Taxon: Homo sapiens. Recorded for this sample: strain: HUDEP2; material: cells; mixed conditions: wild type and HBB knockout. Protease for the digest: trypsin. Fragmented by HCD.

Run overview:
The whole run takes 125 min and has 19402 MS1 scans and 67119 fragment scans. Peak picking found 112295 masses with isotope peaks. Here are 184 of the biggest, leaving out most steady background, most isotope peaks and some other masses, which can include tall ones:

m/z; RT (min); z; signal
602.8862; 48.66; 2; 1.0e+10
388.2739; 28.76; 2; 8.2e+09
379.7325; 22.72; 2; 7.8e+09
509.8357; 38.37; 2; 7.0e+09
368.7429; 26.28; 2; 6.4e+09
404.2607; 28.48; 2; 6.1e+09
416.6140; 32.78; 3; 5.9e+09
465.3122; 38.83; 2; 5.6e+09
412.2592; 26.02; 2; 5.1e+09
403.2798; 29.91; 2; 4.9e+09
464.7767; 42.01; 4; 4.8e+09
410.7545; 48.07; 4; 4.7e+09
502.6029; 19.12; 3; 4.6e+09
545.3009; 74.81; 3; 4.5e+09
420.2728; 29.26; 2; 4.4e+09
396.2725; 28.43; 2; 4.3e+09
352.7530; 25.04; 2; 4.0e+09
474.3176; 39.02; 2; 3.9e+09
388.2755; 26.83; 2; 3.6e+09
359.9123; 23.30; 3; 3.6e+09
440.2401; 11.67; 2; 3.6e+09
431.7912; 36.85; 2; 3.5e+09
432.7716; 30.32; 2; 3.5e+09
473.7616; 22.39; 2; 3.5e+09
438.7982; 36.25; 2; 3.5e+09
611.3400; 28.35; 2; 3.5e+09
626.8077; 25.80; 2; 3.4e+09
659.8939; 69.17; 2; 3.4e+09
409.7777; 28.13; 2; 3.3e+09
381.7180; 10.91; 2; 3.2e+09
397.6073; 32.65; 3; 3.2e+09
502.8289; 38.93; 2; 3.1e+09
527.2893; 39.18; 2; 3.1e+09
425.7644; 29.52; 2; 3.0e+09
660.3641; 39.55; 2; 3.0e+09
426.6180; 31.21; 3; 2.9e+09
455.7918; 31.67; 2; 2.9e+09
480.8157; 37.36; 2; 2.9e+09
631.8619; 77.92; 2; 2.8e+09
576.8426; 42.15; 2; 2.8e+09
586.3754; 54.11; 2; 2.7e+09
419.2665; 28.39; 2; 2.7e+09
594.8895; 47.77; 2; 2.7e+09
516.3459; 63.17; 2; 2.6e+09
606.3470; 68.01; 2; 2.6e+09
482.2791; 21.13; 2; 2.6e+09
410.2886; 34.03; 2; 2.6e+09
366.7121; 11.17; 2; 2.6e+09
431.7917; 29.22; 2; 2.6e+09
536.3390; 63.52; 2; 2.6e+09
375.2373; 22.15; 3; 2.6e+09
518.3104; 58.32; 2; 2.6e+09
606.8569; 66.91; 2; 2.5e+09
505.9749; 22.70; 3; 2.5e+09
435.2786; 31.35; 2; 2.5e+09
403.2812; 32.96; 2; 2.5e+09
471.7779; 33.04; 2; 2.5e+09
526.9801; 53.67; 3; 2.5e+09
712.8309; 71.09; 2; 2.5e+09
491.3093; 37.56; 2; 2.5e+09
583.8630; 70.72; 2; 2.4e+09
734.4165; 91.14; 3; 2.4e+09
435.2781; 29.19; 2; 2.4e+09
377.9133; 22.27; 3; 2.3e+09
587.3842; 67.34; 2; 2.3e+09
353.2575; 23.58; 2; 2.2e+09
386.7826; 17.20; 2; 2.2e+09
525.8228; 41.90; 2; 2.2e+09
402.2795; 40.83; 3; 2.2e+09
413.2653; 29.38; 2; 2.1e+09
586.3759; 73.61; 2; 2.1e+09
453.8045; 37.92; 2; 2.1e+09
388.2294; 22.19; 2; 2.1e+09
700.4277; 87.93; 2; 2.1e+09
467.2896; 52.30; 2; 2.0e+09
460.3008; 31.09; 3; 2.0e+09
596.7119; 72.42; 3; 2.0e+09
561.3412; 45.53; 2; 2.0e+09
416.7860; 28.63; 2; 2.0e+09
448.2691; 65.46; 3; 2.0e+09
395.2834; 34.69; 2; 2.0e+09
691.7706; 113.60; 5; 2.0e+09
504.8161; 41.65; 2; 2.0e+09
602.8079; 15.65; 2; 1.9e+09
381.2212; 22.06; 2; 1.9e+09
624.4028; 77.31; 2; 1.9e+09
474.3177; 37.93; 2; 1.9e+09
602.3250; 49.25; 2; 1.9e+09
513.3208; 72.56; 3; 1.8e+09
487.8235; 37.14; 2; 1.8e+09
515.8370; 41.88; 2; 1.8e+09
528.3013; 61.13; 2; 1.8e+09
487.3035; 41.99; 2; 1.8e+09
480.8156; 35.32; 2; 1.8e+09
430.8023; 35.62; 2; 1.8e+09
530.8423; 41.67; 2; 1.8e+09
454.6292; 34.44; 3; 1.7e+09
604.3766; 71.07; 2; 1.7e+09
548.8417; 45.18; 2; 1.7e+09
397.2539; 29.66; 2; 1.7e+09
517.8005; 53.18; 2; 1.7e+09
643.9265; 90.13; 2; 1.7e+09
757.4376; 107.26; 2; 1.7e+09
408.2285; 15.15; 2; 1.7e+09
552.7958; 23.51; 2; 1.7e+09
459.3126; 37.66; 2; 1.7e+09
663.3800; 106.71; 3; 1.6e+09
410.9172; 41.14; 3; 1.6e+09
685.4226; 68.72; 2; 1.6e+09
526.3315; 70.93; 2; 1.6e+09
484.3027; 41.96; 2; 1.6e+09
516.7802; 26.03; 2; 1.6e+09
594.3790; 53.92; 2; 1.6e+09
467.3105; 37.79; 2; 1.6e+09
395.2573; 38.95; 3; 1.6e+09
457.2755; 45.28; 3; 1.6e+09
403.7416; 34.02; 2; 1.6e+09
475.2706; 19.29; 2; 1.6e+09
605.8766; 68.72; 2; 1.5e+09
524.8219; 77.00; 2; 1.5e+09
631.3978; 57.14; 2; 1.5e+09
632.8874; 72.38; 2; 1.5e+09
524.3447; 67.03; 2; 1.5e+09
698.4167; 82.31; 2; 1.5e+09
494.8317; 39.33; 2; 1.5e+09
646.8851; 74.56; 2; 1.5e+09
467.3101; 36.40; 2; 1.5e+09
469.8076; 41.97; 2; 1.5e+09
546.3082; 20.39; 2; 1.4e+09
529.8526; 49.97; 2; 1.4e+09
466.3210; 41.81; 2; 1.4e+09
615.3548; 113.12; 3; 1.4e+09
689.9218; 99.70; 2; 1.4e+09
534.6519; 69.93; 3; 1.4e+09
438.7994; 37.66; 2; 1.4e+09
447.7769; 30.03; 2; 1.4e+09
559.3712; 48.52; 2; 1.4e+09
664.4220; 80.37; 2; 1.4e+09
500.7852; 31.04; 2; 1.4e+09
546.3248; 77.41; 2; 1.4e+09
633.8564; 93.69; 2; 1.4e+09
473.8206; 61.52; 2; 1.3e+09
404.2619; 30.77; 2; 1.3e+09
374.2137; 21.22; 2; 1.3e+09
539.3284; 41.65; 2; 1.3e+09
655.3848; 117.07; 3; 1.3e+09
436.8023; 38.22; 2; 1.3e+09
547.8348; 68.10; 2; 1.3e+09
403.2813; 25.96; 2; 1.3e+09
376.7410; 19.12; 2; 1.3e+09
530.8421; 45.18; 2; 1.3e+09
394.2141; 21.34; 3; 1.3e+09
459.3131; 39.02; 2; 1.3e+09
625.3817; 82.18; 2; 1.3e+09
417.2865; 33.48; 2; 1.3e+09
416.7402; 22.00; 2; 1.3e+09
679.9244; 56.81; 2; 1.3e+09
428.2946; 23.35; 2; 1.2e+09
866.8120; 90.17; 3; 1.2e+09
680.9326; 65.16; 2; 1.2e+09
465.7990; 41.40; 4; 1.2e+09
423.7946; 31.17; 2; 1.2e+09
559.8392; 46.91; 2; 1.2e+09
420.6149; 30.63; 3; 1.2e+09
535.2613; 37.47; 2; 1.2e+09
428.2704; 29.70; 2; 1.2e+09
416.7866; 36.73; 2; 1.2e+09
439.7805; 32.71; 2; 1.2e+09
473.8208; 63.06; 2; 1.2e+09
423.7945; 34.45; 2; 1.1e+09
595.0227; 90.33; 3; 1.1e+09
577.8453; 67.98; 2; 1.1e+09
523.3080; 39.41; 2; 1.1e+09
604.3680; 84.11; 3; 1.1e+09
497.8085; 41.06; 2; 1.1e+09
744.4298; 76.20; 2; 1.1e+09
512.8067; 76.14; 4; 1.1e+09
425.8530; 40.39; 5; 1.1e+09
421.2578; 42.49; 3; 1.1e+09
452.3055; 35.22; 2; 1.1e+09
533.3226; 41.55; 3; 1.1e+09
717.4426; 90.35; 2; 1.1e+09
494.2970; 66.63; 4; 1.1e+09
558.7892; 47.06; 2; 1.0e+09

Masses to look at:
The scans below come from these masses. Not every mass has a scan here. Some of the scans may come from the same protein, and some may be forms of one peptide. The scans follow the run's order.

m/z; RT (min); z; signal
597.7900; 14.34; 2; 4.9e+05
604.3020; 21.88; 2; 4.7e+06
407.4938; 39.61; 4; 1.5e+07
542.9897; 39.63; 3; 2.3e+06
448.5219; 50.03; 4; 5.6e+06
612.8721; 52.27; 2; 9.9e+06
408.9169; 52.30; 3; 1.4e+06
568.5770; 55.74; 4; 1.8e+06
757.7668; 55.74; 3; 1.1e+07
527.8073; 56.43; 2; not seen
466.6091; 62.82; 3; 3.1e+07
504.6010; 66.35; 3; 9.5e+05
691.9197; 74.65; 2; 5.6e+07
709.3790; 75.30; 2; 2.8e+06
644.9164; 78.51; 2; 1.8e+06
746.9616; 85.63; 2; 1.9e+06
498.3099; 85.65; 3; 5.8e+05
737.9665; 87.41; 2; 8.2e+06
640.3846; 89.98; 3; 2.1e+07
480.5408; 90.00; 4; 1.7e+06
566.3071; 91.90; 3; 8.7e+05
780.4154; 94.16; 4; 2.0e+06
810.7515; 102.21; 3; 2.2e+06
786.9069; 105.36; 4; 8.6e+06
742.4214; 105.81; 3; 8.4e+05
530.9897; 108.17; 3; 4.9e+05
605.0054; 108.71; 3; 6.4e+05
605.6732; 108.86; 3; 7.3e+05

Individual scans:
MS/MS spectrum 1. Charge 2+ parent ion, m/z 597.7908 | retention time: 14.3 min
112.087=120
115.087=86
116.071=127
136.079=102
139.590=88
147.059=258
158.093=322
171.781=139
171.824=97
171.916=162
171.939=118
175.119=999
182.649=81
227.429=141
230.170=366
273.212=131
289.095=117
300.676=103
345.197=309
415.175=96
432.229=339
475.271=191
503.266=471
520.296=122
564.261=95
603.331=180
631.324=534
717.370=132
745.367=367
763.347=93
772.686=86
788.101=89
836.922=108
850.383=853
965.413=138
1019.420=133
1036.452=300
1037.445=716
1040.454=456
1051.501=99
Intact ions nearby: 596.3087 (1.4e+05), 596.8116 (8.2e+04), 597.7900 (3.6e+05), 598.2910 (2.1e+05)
Leading candidate: [+229.1629]-DSAQNC[+71.0371]TR
Certainty: fairly confident
Source protein: Zinc finger CCHC-type and RNA-binding motif-containing protein 1 (ZCRB1, Q8TBF4)
Assigned peaks:
175.12  y1
850.38  y7
631.32  b4
503.27  b3
745.37  b5
230.17  tag ion
432.23  b2
158.09  y1-NH3
345.20  b1
475.27  a3
603.33  a4
717.37  a5
112.09  imm R-NH3
289.10  internal NC[+71.0371]
564.26  y4
763.35  y6

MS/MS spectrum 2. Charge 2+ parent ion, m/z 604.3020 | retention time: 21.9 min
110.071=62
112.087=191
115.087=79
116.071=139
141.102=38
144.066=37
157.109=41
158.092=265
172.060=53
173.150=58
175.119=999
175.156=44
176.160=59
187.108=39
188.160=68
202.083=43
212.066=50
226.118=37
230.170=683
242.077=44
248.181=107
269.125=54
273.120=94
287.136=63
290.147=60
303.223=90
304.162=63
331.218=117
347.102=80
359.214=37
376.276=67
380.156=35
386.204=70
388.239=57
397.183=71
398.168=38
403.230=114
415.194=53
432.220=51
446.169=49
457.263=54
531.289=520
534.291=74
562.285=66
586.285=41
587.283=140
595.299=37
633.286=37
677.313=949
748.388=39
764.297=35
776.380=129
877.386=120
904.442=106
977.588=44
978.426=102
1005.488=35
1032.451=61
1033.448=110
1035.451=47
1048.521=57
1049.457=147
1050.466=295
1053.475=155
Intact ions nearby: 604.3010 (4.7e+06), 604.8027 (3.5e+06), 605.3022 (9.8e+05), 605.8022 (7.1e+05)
Leading candidate: [+229.1629]-TGC[+71.0371]DVQER
Certainty: fairly confident
Source protein: ATPase family gene 2 protein homolog B (AFG2B, Q9BVQ7)
Assigned peaks:
175.12  y1
677.31  b4
230.17  tag ion
531.29  y4
158.09  y1-NH3
112.09  imm R-NH3
776.38  b5
877.39  y7
331.22  b1
904.44  b6
303.22  a1
347.10  internal GC[+71.0371]D
534.29  a3
562.29  b3
287.14  y2-NH3
304.16  y2
388.24  b2
415.19  y3-NH3
432.22  y3
446.17  internal GC[+71.0371]DV
157.11  y1-H2O
748.39  a5
595.30  prec-H2O²⁺

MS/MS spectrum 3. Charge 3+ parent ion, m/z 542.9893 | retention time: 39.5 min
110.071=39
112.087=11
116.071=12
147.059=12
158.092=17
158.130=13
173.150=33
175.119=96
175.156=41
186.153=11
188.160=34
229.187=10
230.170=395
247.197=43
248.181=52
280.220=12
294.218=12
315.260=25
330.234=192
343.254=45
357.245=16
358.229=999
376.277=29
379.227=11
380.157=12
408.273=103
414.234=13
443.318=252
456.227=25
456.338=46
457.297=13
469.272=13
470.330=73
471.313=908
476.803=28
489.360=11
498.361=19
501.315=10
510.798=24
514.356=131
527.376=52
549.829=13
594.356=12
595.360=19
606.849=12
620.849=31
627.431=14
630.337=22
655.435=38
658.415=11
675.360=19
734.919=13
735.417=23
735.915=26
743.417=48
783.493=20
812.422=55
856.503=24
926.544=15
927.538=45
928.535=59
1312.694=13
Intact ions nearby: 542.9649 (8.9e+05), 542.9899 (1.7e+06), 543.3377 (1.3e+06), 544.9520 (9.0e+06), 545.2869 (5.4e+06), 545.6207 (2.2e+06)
Leading candidate: [+229.1629]-K[+229.1629]LDHC[+71.0371]NIVR
Certainty: fairly confident
Source protein: Glycogen synthase kinase-3 alpha (GSK3A, P49840) (or a close relative)
Assigned peaks:
230.17  tag ion
408.27  b3²⁺
175.12  y1
812.42  y6
110.07  imm H
620.85  b6²⁺
476.80  b4²⁺
675.36  y5
158.09  y1-NH3
294.22  b1²⁺
112.09  imm R-NH3
501.32  y4

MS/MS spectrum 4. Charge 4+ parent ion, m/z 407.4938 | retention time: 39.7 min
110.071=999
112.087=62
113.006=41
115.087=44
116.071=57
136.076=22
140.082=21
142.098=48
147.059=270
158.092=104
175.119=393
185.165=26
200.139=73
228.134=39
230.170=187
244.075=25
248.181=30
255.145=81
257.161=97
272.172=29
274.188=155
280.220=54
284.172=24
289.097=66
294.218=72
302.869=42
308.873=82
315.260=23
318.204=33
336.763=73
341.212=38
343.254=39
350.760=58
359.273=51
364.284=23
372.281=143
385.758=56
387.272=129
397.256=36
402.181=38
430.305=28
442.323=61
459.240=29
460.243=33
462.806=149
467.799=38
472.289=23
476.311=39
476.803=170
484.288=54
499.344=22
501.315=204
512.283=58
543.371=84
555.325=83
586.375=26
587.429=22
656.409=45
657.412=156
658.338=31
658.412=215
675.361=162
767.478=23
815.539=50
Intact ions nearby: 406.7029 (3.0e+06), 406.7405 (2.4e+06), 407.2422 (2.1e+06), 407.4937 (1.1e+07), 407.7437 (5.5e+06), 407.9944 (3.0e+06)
Same neutral mass as scan 3, at another charge and at about the same time. The peaks in common include scan 3's b1²⁺, b4²⁺, y1, y4 and y5.
Leading candidate: [+229.1629]-K[+229.1629]LDHC[+71.0371]NIVR
Certainty: fairly confident
Source protein: Glycogen synthase kinase-3 alpha (GSK3A, P49840) (or a close relative)
Assigned peaks:
110.07  imm H
175.12  y1
501.32  y4
230.17  tag ion
476.80  b4²⁺
675.36  y5
274.19  y2
387.27  y3
158.09  y1-NH3
257.16  y2-NH3
200.14  internal NI-CO
294.22  b1²⁺
289.10  internal C[+71.0371]N
112.09  imm R-NH3
350.76  b2²⁺
484.29  y4-NH3
815.54  b3
228.13  internal NI
467.80  b4-H2O²⁺
402.18  internal C[+71.0371]NI
318.20  b4³⁺
658.34  y5-NH3
587.43  b1

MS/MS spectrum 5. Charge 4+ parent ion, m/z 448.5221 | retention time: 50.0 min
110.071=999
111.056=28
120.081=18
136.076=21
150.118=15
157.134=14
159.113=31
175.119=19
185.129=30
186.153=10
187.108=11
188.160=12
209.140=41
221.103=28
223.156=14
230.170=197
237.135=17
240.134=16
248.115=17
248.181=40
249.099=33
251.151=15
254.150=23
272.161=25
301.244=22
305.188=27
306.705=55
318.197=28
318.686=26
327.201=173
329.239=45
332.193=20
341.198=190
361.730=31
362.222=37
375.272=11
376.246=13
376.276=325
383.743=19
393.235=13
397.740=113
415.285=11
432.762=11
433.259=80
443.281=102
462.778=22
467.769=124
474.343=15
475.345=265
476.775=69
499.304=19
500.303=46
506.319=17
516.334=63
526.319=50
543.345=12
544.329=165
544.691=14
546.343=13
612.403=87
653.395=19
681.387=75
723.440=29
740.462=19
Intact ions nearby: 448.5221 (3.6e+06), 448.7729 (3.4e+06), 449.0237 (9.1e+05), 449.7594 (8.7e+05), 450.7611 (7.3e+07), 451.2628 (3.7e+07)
Leading candidate: (tmt)-VNTHLASVQHVK(tmt)
Certainty: confident
Source protein: tRNA (cytosine(72)-C(5))-methyltransferase NSUN6 (NSUN6, Q8TEA1)
Assigned peaks:
110.07  imm H
376.28  y1
475.35  y2
230.17  tag ion
341.20  b4²⁺
544.33  b3
467.77  b7-H2O²⁺
397.74  b5²⁺
443.28  b2
612.40  y3
433.26  b6²⁺
681.39  b4
476.78  b7²⁺
516.33  a3
306.71  y3²⁺
526.32  b3-H2O
329.24  b1
209.14  internal HV-CO
362.22  y4-NH3²⁺
159.11  internal SV-CO
185.13  internal LA
723.44  y4-NH3
272.16  internal LAS
254.15  internal LAS-H2O
301.24  a1
332.19  b4-H2O²⁺
499.30  y7²⁺
740.46  y4
653.40  a4
237.14  internal HV
251.15  internal HL
223.16  internal HL-CO
157.13  internal LA-CO
187.11  internal SV
415.29  a2

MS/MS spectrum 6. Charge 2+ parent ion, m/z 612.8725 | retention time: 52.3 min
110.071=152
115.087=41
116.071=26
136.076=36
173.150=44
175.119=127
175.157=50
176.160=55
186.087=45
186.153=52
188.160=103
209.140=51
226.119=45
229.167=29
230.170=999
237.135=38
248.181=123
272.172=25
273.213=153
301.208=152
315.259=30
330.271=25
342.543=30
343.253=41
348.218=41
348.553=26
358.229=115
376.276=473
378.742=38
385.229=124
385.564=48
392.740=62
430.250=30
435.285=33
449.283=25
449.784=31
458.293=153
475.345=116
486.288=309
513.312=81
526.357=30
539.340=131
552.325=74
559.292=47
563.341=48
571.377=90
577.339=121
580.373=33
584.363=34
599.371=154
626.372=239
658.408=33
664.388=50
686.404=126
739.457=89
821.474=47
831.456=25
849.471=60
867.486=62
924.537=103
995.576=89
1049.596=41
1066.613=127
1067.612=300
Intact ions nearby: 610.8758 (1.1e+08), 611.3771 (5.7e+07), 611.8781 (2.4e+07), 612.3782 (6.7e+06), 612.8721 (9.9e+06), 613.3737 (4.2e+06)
Leading candidate: (tmt)-AGQLSYK(tmt)
Certainty: confident
Source protein: Anaphase-promoting complex subunit 1 (ANAPC1, Q9H1A4)
Assigned peaks:
230.17  tag ion
376.28  y1
486.29  b3
626.37  y3
599.37  b4
273.21  a1
458.29  a3
301.21  b1
539.34  y2
686.40  b5
358.23  b2
924.54  y6
571.38  a4
739.46  y4
849.47  b6
821.47  a6
136.08  imm Y
658.41  a5
831.46  b6-H2O

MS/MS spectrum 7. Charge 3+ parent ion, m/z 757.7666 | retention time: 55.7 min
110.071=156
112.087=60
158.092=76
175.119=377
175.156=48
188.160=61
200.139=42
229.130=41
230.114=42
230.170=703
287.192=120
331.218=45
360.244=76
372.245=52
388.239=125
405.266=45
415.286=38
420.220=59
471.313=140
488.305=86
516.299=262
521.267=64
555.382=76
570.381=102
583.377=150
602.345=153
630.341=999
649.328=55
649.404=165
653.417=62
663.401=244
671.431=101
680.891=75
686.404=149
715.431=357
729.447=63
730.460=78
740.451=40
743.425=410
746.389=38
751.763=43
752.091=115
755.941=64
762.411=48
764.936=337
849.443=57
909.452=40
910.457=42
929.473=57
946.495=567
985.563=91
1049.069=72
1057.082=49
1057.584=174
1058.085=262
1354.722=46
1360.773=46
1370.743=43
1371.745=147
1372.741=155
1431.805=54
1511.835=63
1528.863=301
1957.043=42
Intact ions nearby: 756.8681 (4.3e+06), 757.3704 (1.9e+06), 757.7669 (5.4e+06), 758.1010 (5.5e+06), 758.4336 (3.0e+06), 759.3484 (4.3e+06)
Leading candidate: (tmt)-GTQNIPAGK(tmt)PSLQTSSAR
Certainty: confident
Source protein: Transcriptional repressor p66-alpha (GATAD2A, Q86YP4)
Assigned peaks:
630.34  b4
230.17  tag ion
946.50  y9
743.43  b5
175.12  y1
715.43  a5
764.94  y13²⁺
1528.86  y13
516.30  b3
663.40  b9²⁺
602.35  a4
583.38  internal PAGK(tmt)
388.24  b2
287.19  b1
752.09  prec-NH3³⁺
488.31  a3
158.09  y1-NH3
360.24  a2
680.89  y11²⁺
521.27  y5
1511.84  y13-NH3
112.09  imm R-NH3
420.22  y4
929.47  y9-NH3
849.44  y8
649.33  y6
1431.81  y12
762.41  y7
1360.77  y11
751.76  prec-H2O³⁺
230.11  internal TQ
229.13  y2-NH3
415.29  internal GK(tmt)

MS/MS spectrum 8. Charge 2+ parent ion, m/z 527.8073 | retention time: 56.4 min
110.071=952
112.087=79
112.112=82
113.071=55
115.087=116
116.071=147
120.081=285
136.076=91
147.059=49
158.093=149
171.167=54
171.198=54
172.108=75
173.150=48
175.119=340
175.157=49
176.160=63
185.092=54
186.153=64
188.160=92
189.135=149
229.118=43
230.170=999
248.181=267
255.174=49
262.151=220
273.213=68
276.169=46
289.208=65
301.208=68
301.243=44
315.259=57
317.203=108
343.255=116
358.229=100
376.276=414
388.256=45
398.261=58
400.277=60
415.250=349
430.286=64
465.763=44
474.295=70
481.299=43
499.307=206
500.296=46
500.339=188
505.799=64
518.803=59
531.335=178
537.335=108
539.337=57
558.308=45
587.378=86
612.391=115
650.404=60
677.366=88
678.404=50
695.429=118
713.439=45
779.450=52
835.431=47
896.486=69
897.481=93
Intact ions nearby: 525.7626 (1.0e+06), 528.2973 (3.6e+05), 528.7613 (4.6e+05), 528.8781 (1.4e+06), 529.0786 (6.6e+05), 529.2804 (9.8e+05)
Leading candidate: no reliable match

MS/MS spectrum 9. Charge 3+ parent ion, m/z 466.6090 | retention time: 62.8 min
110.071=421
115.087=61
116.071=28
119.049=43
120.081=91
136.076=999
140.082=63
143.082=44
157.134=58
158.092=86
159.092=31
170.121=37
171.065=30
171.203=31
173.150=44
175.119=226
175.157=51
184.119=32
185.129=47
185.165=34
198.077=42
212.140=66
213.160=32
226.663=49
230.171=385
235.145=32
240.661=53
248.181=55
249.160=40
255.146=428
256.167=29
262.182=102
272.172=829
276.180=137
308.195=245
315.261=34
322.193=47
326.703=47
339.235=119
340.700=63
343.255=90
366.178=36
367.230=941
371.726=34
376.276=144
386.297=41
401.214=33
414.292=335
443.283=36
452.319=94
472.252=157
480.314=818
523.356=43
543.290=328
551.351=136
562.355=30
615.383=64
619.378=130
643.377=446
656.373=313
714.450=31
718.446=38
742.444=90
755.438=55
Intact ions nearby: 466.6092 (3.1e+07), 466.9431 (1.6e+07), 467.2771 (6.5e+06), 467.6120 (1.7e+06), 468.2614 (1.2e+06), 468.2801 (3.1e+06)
Leading candidate: (tmt)-HLYVLAAEPR
Certainty: confident
Source protein: Anaphase-promoting complex subunit 1 (ANAPC1, Q9H1A4)
Assigned peaks:
136.08  imm Y
367.23  b1
272.17  y2
480.31  b2
643.38  b3
255.15  y2-NH3
110.07  imm H
230.17  tag ion
543.29  y5
656.37  y6
175.12  y1
472.25  y4
339.24  a1
452.32  a2
742.44  b4
158.09  y1-NH3
615.38  a3
115.09  internal AA-CO
157.13  internal LA-CO
755.44  y7
240.66  b2²⁺
185.13  internal LA
322.19  b3²⁺
143.08  internal AA
371.73  b4²⁺
185.17  internal VL-CO
401.21  y3
184.12  b1²⁺
213.16  internal VL
714.45  a4
256.17  internal LAA

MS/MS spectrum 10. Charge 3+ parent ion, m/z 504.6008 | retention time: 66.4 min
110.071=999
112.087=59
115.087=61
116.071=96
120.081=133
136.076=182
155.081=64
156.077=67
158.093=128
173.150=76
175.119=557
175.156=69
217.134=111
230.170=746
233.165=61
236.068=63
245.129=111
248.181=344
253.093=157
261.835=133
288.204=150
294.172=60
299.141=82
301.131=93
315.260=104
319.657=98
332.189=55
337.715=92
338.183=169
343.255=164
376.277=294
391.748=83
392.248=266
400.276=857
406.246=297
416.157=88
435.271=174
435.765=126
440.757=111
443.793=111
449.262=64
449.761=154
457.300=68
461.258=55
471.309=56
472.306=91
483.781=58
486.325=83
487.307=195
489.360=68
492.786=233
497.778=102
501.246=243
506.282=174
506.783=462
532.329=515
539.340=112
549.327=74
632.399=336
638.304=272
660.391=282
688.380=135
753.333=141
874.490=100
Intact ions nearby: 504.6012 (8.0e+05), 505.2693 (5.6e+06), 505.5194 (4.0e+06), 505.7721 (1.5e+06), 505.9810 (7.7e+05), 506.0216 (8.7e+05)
Leading candidate: (tmt)-LGPYVDHYYR
Certainty: confident
Source protein: Anaphase-promoting complex subunit 1 (ANAPC1, Q9H1A4)
Assigned peaks:
110.07  imm H
400.28  b2
230.17  tag ion
175.12  y1
632.40  a4
660.39  b4
638.30  y4
501.25  y3
136.08  imm Y
506.28  b7²⁺
338.18  y2
343.26  b1
753.33  y5
158.09  y1-NH3
315.26  a1
874.49  b6
319.66  y4²⁺
416.16  internal DHY
112.09  imm R-NH3

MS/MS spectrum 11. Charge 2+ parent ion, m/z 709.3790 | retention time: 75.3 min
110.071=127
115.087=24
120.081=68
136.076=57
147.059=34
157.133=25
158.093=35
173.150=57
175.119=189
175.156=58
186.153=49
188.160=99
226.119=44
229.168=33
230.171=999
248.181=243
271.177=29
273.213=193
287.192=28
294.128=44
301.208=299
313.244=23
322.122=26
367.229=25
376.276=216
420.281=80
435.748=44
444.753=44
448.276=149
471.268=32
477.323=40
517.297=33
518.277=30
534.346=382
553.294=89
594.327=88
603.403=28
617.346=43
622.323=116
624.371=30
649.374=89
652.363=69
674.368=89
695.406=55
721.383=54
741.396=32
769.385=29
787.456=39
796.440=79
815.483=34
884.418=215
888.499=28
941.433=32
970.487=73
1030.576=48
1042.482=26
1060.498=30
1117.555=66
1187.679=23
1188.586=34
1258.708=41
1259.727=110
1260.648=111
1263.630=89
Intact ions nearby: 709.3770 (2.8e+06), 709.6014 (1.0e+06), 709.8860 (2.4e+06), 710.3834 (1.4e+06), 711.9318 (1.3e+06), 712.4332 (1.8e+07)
Leading candidate: [+229.1629]-AFC[+71.0371]FDGTK[+229.1629]
Certainty: fairly confident
Source protein: tRNA (cytosine(72)-C(5))-methyltransferase NSUN6 (NSUN6, Q8TEA1)
Assigned peaks:
230.17  tag ion
534.35  y3
301.21  b1
376.28  y1
884.42  b5
273.21  a1
448.28  b2
622.32  b3
649.37  y4
594.33  a3
420.28  a2
796.44  y5
970.49  y6
120.08  imm F
1117.56  y7
477.32  y2
741.40  a4
941.43  b6
769.39  b4
1042.48  b7
Probably mixed in: (tmt)-GSSGVGLTAAVLR, charge 2, m/z 708.92; its peaks: y1 175.12, b4 518.28, b5 617.35, b6 674.37, b7 787.46, b8 888.50, b10 1030.58

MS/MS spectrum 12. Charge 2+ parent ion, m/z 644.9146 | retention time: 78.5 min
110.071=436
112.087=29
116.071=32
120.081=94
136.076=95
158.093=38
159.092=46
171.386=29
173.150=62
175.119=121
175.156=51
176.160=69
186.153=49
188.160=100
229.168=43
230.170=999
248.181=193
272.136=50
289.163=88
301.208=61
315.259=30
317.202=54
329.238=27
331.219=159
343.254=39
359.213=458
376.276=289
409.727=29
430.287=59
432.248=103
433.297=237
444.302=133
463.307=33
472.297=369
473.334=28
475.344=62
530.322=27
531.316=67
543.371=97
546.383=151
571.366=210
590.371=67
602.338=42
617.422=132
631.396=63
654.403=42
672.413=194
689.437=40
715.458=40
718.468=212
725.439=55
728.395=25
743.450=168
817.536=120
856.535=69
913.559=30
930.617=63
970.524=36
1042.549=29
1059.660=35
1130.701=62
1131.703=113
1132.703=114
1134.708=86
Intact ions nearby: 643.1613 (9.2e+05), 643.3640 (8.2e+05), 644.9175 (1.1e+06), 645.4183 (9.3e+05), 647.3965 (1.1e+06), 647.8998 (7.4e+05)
Leading candidate: (tmt)-EIVTALGK(tmt)
Certainty: confident
Source protein: tRNA (cytosine(72)-C(5))-methyltransferase NSUN6 (NSUN6, Q8TEA1)
Assigned peaks:
230.17  tag ion
359.21  b1
472.30  b2
376.28  y1
433.30  y2
718.47  y5
571.37  b3
672.41  b4
743.45  b5
331.22  a1
546.38  y3
444.30  a2
617.42  y4
817.54  y6
543.37  a3
856.54  b6
930.62  y7
725.44  b5-H2O
654.40  b4-H2O
715.46  a5
913.56  b7

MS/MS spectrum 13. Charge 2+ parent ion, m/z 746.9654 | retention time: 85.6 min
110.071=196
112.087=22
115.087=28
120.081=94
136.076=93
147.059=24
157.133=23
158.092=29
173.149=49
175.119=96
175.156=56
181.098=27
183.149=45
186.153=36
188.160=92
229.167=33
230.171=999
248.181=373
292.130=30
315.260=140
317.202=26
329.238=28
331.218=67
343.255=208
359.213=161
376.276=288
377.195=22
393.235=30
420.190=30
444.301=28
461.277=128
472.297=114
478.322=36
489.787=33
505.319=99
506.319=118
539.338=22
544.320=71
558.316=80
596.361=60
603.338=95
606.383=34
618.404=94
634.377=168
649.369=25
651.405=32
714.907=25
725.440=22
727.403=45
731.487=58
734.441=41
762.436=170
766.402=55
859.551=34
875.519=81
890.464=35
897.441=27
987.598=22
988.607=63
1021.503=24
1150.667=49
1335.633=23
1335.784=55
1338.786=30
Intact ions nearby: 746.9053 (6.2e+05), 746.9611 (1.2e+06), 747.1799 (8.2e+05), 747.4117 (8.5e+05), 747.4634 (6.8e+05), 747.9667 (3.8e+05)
Leading candidate: (tmt)-LYQQIIEK(tmt)
Certainty: confident
Source protein: Peptide chain release factor 1, mitochondrial (MTRF1, O75570)
Assigned peaks:
230.17  tag ion
376.28  y1
343.26  b1
762.44  b4
634.38  b3
315.26  a1
506.32  b2
505.32  y2
618.40  y3
136.08  imm Y
875.52  b5
988.61  b6
731.49  y4
1150.67  y7
734.44  a4
478.32  a2
606.38  a3
859.55  y5
420.19  internal YQQ
987.60  y6

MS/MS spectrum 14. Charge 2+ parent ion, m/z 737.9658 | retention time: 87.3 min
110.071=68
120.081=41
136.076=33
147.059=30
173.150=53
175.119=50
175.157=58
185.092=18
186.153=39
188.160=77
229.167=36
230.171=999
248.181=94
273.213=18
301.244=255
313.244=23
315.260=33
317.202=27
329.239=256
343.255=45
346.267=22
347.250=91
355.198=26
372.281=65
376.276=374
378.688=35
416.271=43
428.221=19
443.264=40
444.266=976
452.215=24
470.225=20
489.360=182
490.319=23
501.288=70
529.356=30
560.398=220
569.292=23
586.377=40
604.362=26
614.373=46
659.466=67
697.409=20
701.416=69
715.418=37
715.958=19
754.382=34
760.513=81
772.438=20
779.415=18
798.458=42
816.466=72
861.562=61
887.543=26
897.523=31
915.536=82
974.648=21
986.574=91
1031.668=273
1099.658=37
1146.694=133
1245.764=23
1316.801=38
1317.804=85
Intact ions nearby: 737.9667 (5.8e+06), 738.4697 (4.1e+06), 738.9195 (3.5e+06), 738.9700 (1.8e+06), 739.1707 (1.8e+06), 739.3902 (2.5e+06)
Leading candidate: (tmt)-VN(deam)GLTTVALK(tmt)
Certainty: confident
Source protein: Transcriptional repressor p66-alpha (GATAD2A, Q86YP4)
Assigned peaks:
230.17  tag ion
444.27  b2
376.28  y1
1031.67  y8
329.24  b1
301.24  a1
560.40  y3
489.36  y2
1146.69  y9
986.57  b8
915.54  b7
760.51  y5
816.47  b6
501.29  b3
659.47  y4
861.56  y6
614.37  b4
416.27  a2
798.46  b6-H2O
586.38  a4
715.42  b5
1099.66  b9
897.52  b7-H2O
887.54  a7
974.65  y7
697.41  b5-H2O

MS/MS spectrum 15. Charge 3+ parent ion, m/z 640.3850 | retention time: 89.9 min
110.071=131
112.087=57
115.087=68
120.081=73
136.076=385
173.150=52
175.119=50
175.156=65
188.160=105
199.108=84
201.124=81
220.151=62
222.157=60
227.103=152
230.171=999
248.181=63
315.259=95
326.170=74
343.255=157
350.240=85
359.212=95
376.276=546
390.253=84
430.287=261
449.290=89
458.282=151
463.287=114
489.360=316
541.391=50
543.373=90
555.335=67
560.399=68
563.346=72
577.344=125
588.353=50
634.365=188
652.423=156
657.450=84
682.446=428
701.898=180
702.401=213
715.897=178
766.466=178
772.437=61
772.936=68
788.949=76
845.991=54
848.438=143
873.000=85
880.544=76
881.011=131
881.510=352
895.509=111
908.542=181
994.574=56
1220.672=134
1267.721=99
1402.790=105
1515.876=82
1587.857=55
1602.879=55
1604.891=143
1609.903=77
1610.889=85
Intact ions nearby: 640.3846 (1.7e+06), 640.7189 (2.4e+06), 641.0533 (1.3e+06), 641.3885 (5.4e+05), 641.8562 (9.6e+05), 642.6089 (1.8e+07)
Leading candidate: (tmt)-ISLRPEVENYLK(tmt)
Certainty: confident
Source protein: tRNA (cytosine(72)-C(5))-methyltransferase NSUN6 (NSUN6, Q8TEA1)
Assigned peaks:
230.17  tag ion
376.28  y1
682.45  b4-NH3
136.08  imm Y
489.36  y2
430.29  b2
634.37  b9²⁺
908.54  b6-NH3
715.90  b10²⁺
766.47  y4
343.26  b1
652.42  y3
227.10  internal PE
1220.67  y8
577.34  b8²⁺
463.29  b6²⁺
895.51  y5
1267.72  b9
315.26  a1
543.37  b3
350.24  b4²⁺
199.11  internal PE-CO
390.25  b5-NH3²⁺
201.12  internal SL
788.95  y11²⁺
326.17  internal PEV
772.94  b11²⁺ 13C
772.44  b11²⁺
112.09  imm R-NH3
994.57  y6

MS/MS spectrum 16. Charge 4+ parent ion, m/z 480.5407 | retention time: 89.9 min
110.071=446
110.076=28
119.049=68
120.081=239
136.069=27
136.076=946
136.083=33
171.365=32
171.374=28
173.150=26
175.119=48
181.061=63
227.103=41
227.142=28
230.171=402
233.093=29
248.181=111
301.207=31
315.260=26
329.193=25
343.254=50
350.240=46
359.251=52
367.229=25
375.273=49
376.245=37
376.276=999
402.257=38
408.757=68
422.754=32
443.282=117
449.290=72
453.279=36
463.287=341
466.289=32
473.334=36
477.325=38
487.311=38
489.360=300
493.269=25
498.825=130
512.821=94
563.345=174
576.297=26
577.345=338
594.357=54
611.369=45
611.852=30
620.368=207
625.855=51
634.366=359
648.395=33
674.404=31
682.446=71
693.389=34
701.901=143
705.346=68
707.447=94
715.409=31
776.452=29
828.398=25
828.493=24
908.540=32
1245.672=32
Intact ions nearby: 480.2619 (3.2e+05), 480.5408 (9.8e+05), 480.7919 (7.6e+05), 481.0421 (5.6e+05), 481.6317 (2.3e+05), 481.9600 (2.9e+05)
Same neutral mass as scan 15, at another charge and at about the same time. Recurring here: scan 15's b1, b4²⁺, b6²⁺, b8²⁺, b9²⁺, y1 and y2.
Leading candidate: (tmt)-ISLRPEVENYLK(tmt)
Certainty: confident
Source protein: tRNA (cytosine(72)-C(5))-methyltransferase NSUN6 (NSUN6, Q8TEA1)
Assigned peaks:
376.28  y1
136.08  imm Y
230.17  tag ion
634.37  b9²⁺
463.29  b6²⁺
577.35  b8²⁺
489.36  y2
512.82  b7²⁺
682.45  b4-NH3
359.25  y1-NH3
625.86  b9-NH3²⁺
343.25  b1
350.24  b4²⁺
227.10  internal PE
908.54  b6-NH3
315.26  a1

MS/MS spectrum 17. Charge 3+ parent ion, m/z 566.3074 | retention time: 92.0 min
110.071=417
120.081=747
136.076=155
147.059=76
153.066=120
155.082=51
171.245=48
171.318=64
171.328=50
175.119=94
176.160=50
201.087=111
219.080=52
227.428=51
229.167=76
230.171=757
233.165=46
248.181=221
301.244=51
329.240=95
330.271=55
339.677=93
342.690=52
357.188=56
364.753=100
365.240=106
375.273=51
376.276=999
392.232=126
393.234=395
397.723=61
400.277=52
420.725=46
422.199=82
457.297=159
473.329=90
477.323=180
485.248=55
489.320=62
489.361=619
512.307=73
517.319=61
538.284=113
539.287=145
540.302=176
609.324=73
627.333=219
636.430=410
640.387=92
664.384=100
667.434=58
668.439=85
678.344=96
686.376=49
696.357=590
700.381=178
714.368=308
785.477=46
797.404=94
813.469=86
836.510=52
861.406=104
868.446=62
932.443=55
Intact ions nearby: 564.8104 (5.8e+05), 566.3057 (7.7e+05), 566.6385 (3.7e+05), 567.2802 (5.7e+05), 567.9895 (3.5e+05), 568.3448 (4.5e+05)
Leading candidate: (tmt)-YFSSM(ox)AEFLK(tmt)
Certainty: confident
Source protein: U4/U6 small nuclear ribonucleoprotein Prp31 (PRPF31, Q8WWY3)
Assigned peaks:
376.28  y1
230.17  tag ion
120.08  imm F
489.36  y2
696.36  b4-H2O
636.43  y3
393.23  b1
714.37  b4
627.33  b3
540.30  b2
136.08  imm Y
201.09  internal AE
365.24  a1
861.41  b5
797.40  b5-CH4SO
512.31  a2
609.32  b3-H2O
868.45  b6-CH4SO
932.44  b6
219.08  internal M(ox)A
836.51  y5
686.38  a4

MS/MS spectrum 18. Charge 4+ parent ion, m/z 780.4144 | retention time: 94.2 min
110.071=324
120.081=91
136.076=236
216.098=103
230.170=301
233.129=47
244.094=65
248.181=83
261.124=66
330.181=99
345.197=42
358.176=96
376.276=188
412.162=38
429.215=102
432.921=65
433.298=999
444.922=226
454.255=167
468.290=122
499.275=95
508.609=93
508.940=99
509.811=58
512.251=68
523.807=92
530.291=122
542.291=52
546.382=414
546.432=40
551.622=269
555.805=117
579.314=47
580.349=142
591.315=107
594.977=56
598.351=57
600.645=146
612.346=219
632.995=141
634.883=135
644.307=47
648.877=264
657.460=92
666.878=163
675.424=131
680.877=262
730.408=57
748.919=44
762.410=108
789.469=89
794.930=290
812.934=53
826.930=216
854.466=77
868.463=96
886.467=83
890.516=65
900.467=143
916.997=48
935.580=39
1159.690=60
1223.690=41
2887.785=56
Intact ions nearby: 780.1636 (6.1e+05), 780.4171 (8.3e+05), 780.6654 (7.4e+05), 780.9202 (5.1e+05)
Leading candidate: unidentified

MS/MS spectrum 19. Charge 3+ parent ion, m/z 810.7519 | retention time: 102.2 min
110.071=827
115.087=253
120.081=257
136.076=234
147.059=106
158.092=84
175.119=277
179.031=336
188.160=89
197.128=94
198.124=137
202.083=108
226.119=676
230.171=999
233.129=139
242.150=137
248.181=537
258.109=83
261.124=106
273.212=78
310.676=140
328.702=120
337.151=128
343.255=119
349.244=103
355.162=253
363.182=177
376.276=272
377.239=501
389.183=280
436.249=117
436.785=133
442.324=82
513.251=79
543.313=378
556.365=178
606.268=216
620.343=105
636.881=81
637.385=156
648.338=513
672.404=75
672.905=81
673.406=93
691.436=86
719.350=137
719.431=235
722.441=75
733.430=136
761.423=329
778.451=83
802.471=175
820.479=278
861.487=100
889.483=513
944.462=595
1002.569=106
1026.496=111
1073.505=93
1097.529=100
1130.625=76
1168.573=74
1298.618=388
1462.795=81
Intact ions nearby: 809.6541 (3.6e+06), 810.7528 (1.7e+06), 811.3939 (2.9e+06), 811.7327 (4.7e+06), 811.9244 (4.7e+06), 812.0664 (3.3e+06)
Leading candidate: [+229.1629]-FPC[+71.0371]LQLQPQEPQIGGEGMR isolated at M+2
Certainty: fairly confident
Source protein: tRNA (cytosine(72)-C(5))-methyltransferase NSUN6 (NSUN6, Q8TEA1)
Assigned peaks:
230.17  tag ion
944.46  y9
648.34  b3
889.48  b5
377.24  b1
1298.62  y12
761.42  b4
175.12  y1
120.08  imm F
355.16  internal PQE
606.27  y6
363.18  y3
719.35  y7
733.43  a4
337.15  internal PQE-H2O
1026.50  y18²⁺
1002.57  b6
620.34  a3
349.24  a1
861.49  a5
1073.51  y10
158.09  y1-NH3
513.25  internal PC[+71.0371]LQ
1130.63  b7

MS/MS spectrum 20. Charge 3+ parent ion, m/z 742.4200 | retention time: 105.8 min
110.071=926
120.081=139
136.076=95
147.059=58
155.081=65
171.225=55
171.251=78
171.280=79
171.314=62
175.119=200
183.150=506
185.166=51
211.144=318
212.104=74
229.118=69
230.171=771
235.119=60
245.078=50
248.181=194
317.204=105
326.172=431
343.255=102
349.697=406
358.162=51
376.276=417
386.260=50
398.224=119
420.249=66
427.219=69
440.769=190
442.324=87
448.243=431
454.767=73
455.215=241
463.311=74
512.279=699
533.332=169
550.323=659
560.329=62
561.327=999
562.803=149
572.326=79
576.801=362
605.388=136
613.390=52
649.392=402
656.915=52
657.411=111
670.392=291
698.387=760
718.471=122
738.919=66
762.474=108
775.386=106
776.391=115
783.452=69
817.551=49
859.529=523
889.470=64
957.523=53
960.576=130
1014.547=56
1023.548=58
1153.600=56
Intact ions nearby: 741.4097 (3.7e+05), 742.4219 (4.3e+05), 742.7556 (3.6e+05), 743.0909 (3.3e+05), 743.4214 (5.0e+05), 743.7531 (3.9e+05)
Leading candidate: [+229.1629]-SMLHPLDEITPLVC[+71.0371]K[+229.1629]
Certainty: fairly confident
Source protein: Anaphase-promoting complex subunit 1 (ANAPC1, Q9H1A4)
Assigned peaks:
561.33  b3
110.07  imm H
230.17  tag ion
698.39  b4
512.28  b7²⁺
550.32  y2
859.53  y5
183.15  internal PL-CO
326.17  internal PLD
448.24  b2
376.28  y1
349.70  b4²⁺
649.39  y3
576.80  b8²⁺
211.14  internal PL
670.39  a4
455.22  internal PLDE
533.33  a3
960.58  y6
398.22  b5²⁺
762.47  y4
317.20  b1
454.77  b6²⁺
229.12  internal LD
420.25  a2
235.12  internal HP
1023.55  b7
358.16  internal LDE
245.08  internal DE

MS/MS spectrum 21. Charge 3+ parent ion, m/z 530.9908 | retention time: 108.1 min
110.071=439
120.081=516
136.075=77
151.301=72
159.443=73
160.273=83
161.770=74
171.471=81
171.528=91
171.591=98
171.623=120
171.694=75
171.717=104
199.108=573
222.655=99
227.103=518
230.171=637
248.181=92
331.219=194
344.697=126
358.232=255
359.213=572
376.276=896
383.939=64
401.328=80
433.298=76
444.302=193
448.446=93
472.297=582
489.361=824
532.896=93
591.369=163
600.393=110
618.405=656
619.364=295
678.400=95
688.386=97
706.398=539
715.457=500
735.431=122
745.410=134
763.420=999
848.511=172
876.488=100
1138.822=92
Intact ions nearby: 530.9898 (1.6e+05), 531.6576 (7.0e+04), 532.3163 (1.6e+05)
Leading candidate: (tmt)-EIFSGLPELK(tmt)
Certainty: confident
Source protein: tRNA (cytosine(72)-C(5))-methyltransferase NSUN6 (NSUN6, Q8TEA1)
Assigned peaks:
763.42  b5
376.28  y1
489.36  y2
618.41  y3
230.17  tag ion
472.30  b2
199.11  internal PE-CO
359.21  b1
706.40  b4
227.10  internal PE
120.08  imm F
715.46  y4
619.36  b3
358.23  y4²⁺
331.22  a1
444.30  a2
591.37  a3
745.41  b5-H2O
600.39  y3-H2O
688.39  b4-H2O
678.40  a4

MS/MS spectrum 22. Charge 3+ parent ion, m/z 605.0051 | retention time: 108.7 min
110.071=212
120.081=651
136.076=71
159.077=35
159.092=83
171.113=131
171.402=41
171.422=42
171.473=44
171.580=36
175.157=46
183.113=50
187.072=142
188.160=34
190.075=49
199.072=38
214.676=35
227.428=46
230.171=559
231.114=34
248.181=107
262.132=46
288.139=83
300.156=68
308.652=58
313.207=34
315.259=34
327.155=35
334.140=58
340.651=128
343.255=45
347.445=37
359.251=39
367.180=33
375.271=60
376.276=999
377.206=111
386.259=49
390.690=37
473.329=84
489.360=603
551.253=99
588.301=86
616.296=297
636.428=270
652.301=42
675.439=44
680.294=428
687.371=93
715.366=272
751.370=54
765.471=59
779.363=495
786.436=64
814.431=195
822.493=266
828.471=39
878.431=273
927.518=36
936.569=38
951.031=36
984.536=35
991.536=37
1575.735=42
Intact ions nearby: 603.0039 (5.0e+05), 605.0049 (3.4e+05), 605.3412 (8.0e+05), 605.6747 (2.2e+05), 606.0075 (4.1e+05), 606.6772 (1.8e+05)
Leading candidate: [+229.1629]-M[+15.9949]C[+71.0371]EVVLGEFLK[+229.1629]
Certainty: fairly confident
Source protein: Protein VAC14 homolog (VAC14, Q08AM6)
Assigned peaks:
376.28  y1
120.08  imm F
489.36  y2
230.17  tag ion
779.36  b4
680.29  b3
616.30  b3-CH4SO
878.43  b5
715.37  b4-CH4SO
636.43  y3
822.49  y5
814.43  b5-CH4SO
187.07  internal GE
171.11  internal LG
377.21  b1
551.25  b2
300.16  internal LGE
765.47  y4
334.14  internal GEF
751.37  a4
652.30  a3
359.25  y1-NH3
927.52  b6-CH4SO
984.54  b7-CH4SO
159.08  internal GE-CO

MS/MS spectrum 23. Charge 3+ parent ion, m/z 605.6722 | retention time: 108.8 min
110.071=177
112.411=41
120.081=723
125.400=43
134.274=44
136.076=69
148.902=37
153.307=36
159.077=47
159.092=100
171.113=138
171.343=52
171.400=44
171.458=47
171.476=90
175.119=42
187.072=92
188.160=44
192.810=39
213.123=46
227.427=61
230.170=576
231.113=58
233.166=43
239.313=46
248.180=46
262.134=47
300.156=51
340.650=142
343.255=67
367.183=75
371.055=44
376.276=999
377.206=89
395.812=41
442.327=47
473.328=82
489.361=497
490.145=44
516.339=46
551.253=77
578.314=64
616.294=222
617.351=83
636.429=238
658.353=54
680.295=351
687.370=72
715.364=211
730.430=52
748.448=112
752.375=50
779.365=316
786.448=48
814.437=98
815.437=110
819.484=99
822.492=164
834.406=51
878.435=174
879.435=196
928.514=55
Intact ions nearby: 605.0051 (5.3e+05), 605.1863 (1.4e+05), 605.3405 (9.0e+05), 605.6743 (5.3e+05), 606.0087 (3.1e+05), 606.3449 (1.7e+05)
Leading candidate: [+229.1629]-M[+15.9949]C[+71.0371]EVVLGEFLK[+229.1629] isolated at M+2
Certainty: fairly confident
Source protein: Protein VAC14 homolog (VAC14, Q08AM6)
Assigned peaks:
376.28  y1
120.08  imm F
230.17  tag ion
489.36  y2
680.30  b3
779.37  b4
636.43  y3
616.29  b3-CH4SO
715.36  b4-CH4SO
879.44  b5 13C
878.44  b5
822.49  y5
171.11  internal LG
748.45  y4-NH3
815.44  b5-CH4SO 13C
814.44  b5-CH4SO
187.07  internal GE
377.21  b1
551.25  b2
300.16  internal LGE
159.08  internal GE-CO

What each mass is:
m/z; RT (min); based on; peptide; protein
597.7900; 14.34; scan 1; [+229.1629]-DSAQNC[+71.0371]TR; ZCRB1
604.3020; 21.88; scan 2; [+229.1629]-TGC[+71.0371]DVQER; AFG2B
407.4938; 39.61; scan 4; [+229.1629]-K[+229.1629]LDHC[+71.0371]NIVR; GSK3A (or a close relative)
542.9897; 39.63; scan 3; [+229.1629]-K[+229.1629]LDHC[+71.0371]NIVR; GSK3A (or a close relative)
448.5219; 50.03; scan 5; (tmt)-VNTHLASVQHVK(tmt); NSUN6
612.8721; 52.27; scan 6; (tmt)-AGQLSYK(tmt); ANAPC1
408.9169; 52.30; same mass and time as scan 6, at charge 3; (tmt)-AGQLSYK(tmt); ANAPC1
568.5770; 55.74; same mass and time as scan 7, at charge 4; (tmt)-GTQNIPAGK(tmt)PSLQTSSAR; GATAD2A
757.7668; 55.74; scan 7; (tmt)-GTQNIPAGK(tmt)PSLQTSSAR; GATAD2A
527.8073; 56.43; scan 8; unknown; -
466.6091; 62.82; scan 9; (tmt)-HLYVLAAEPR; ANAPC1
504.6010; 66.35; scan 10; (tmt)-LGPYVDHYYR; ANAPC1
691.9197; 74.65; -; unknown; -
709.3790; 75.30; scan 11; [+229.1629]-AFC[+71.0371]FDGTK[+229.1629]; NSUN6
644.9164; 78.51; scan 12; (tmt)-EIVTALGK(tmt); NSUN6
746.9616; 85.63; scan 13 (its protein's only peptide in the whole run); (tmt)-LYQQIIEK(tmt); MTRF1 (rests on one peptide)
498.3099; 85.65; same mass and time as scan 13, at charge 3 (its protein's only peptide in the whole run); (tmt)-LYQQIIEK(tmt); MTRF1 (rests on one peptide)
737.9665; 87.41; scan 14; (tmt)-VN(deam)GLTTVALK(tmt); GATAD2A
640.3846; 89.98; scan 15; (tmt)-ISLRPEVENYLK(tmt); NSUN6
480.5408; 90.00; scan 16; (tmt)-ISLRPEVENYLK(tmt); NSUN6
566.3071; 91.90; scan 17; (tmt)-YFSSM(ox)AEFLK(tmt); PRPF31
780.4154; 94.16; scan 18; unknown; -
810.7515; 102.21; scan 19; [+229.1629]-FPC[+71.0371]LQLQPQEPQIGGEGMR isolated at M+2; NSUN6
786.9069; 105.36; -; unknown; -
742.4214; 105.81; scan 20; [+229.1629]-SMLHPLDEITPLVC[+71.0371]K[+229.1629]; ANAPC1
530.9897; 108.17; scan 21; (tmt)-EIFSGLPELK(tmt); NSUN6
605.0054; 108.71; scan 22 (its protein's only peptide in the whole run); [+229.1629]-M[+15.9949]C[+71.0371]EVVLGEFLK[+229.1629]; VAC14 (rests on one peptide)
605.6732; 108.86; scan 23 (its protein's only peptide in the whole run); [+229.1629]-M[+15.9949]C[+71.0371]EVVLGEFLK[+229.1629] isolated at M+2; VAC14 (rests on one peptide)

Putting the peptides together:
- Scans 5, 11, 12, 15, 16, 19 and 21: 6 peptides of tRNA (cytosine(72)-C(5))-methyltransferase NSUN6 (NSUN6, Q8TEA1). These scans cover residues 7-18, 25-32, 57-68, 183-192, 289-296 and 391-409 of its 469 residues.
- Scans 6, 9, 10 and 20: 4 peptides of Anaphase-promoting complex subunit 1 (ANAPC1, Q9H1A4). These scans cover residues 212-226, 799-808, 1608-1617 and 1703-1709 of its 1944 residues.
- Scans 7 and 14: 2 peptides of Transcriptional repressor p66-alpha (GATAD2A, Q86YP4). These scans cover residues 117-126 and 196-213 of its 633 residues.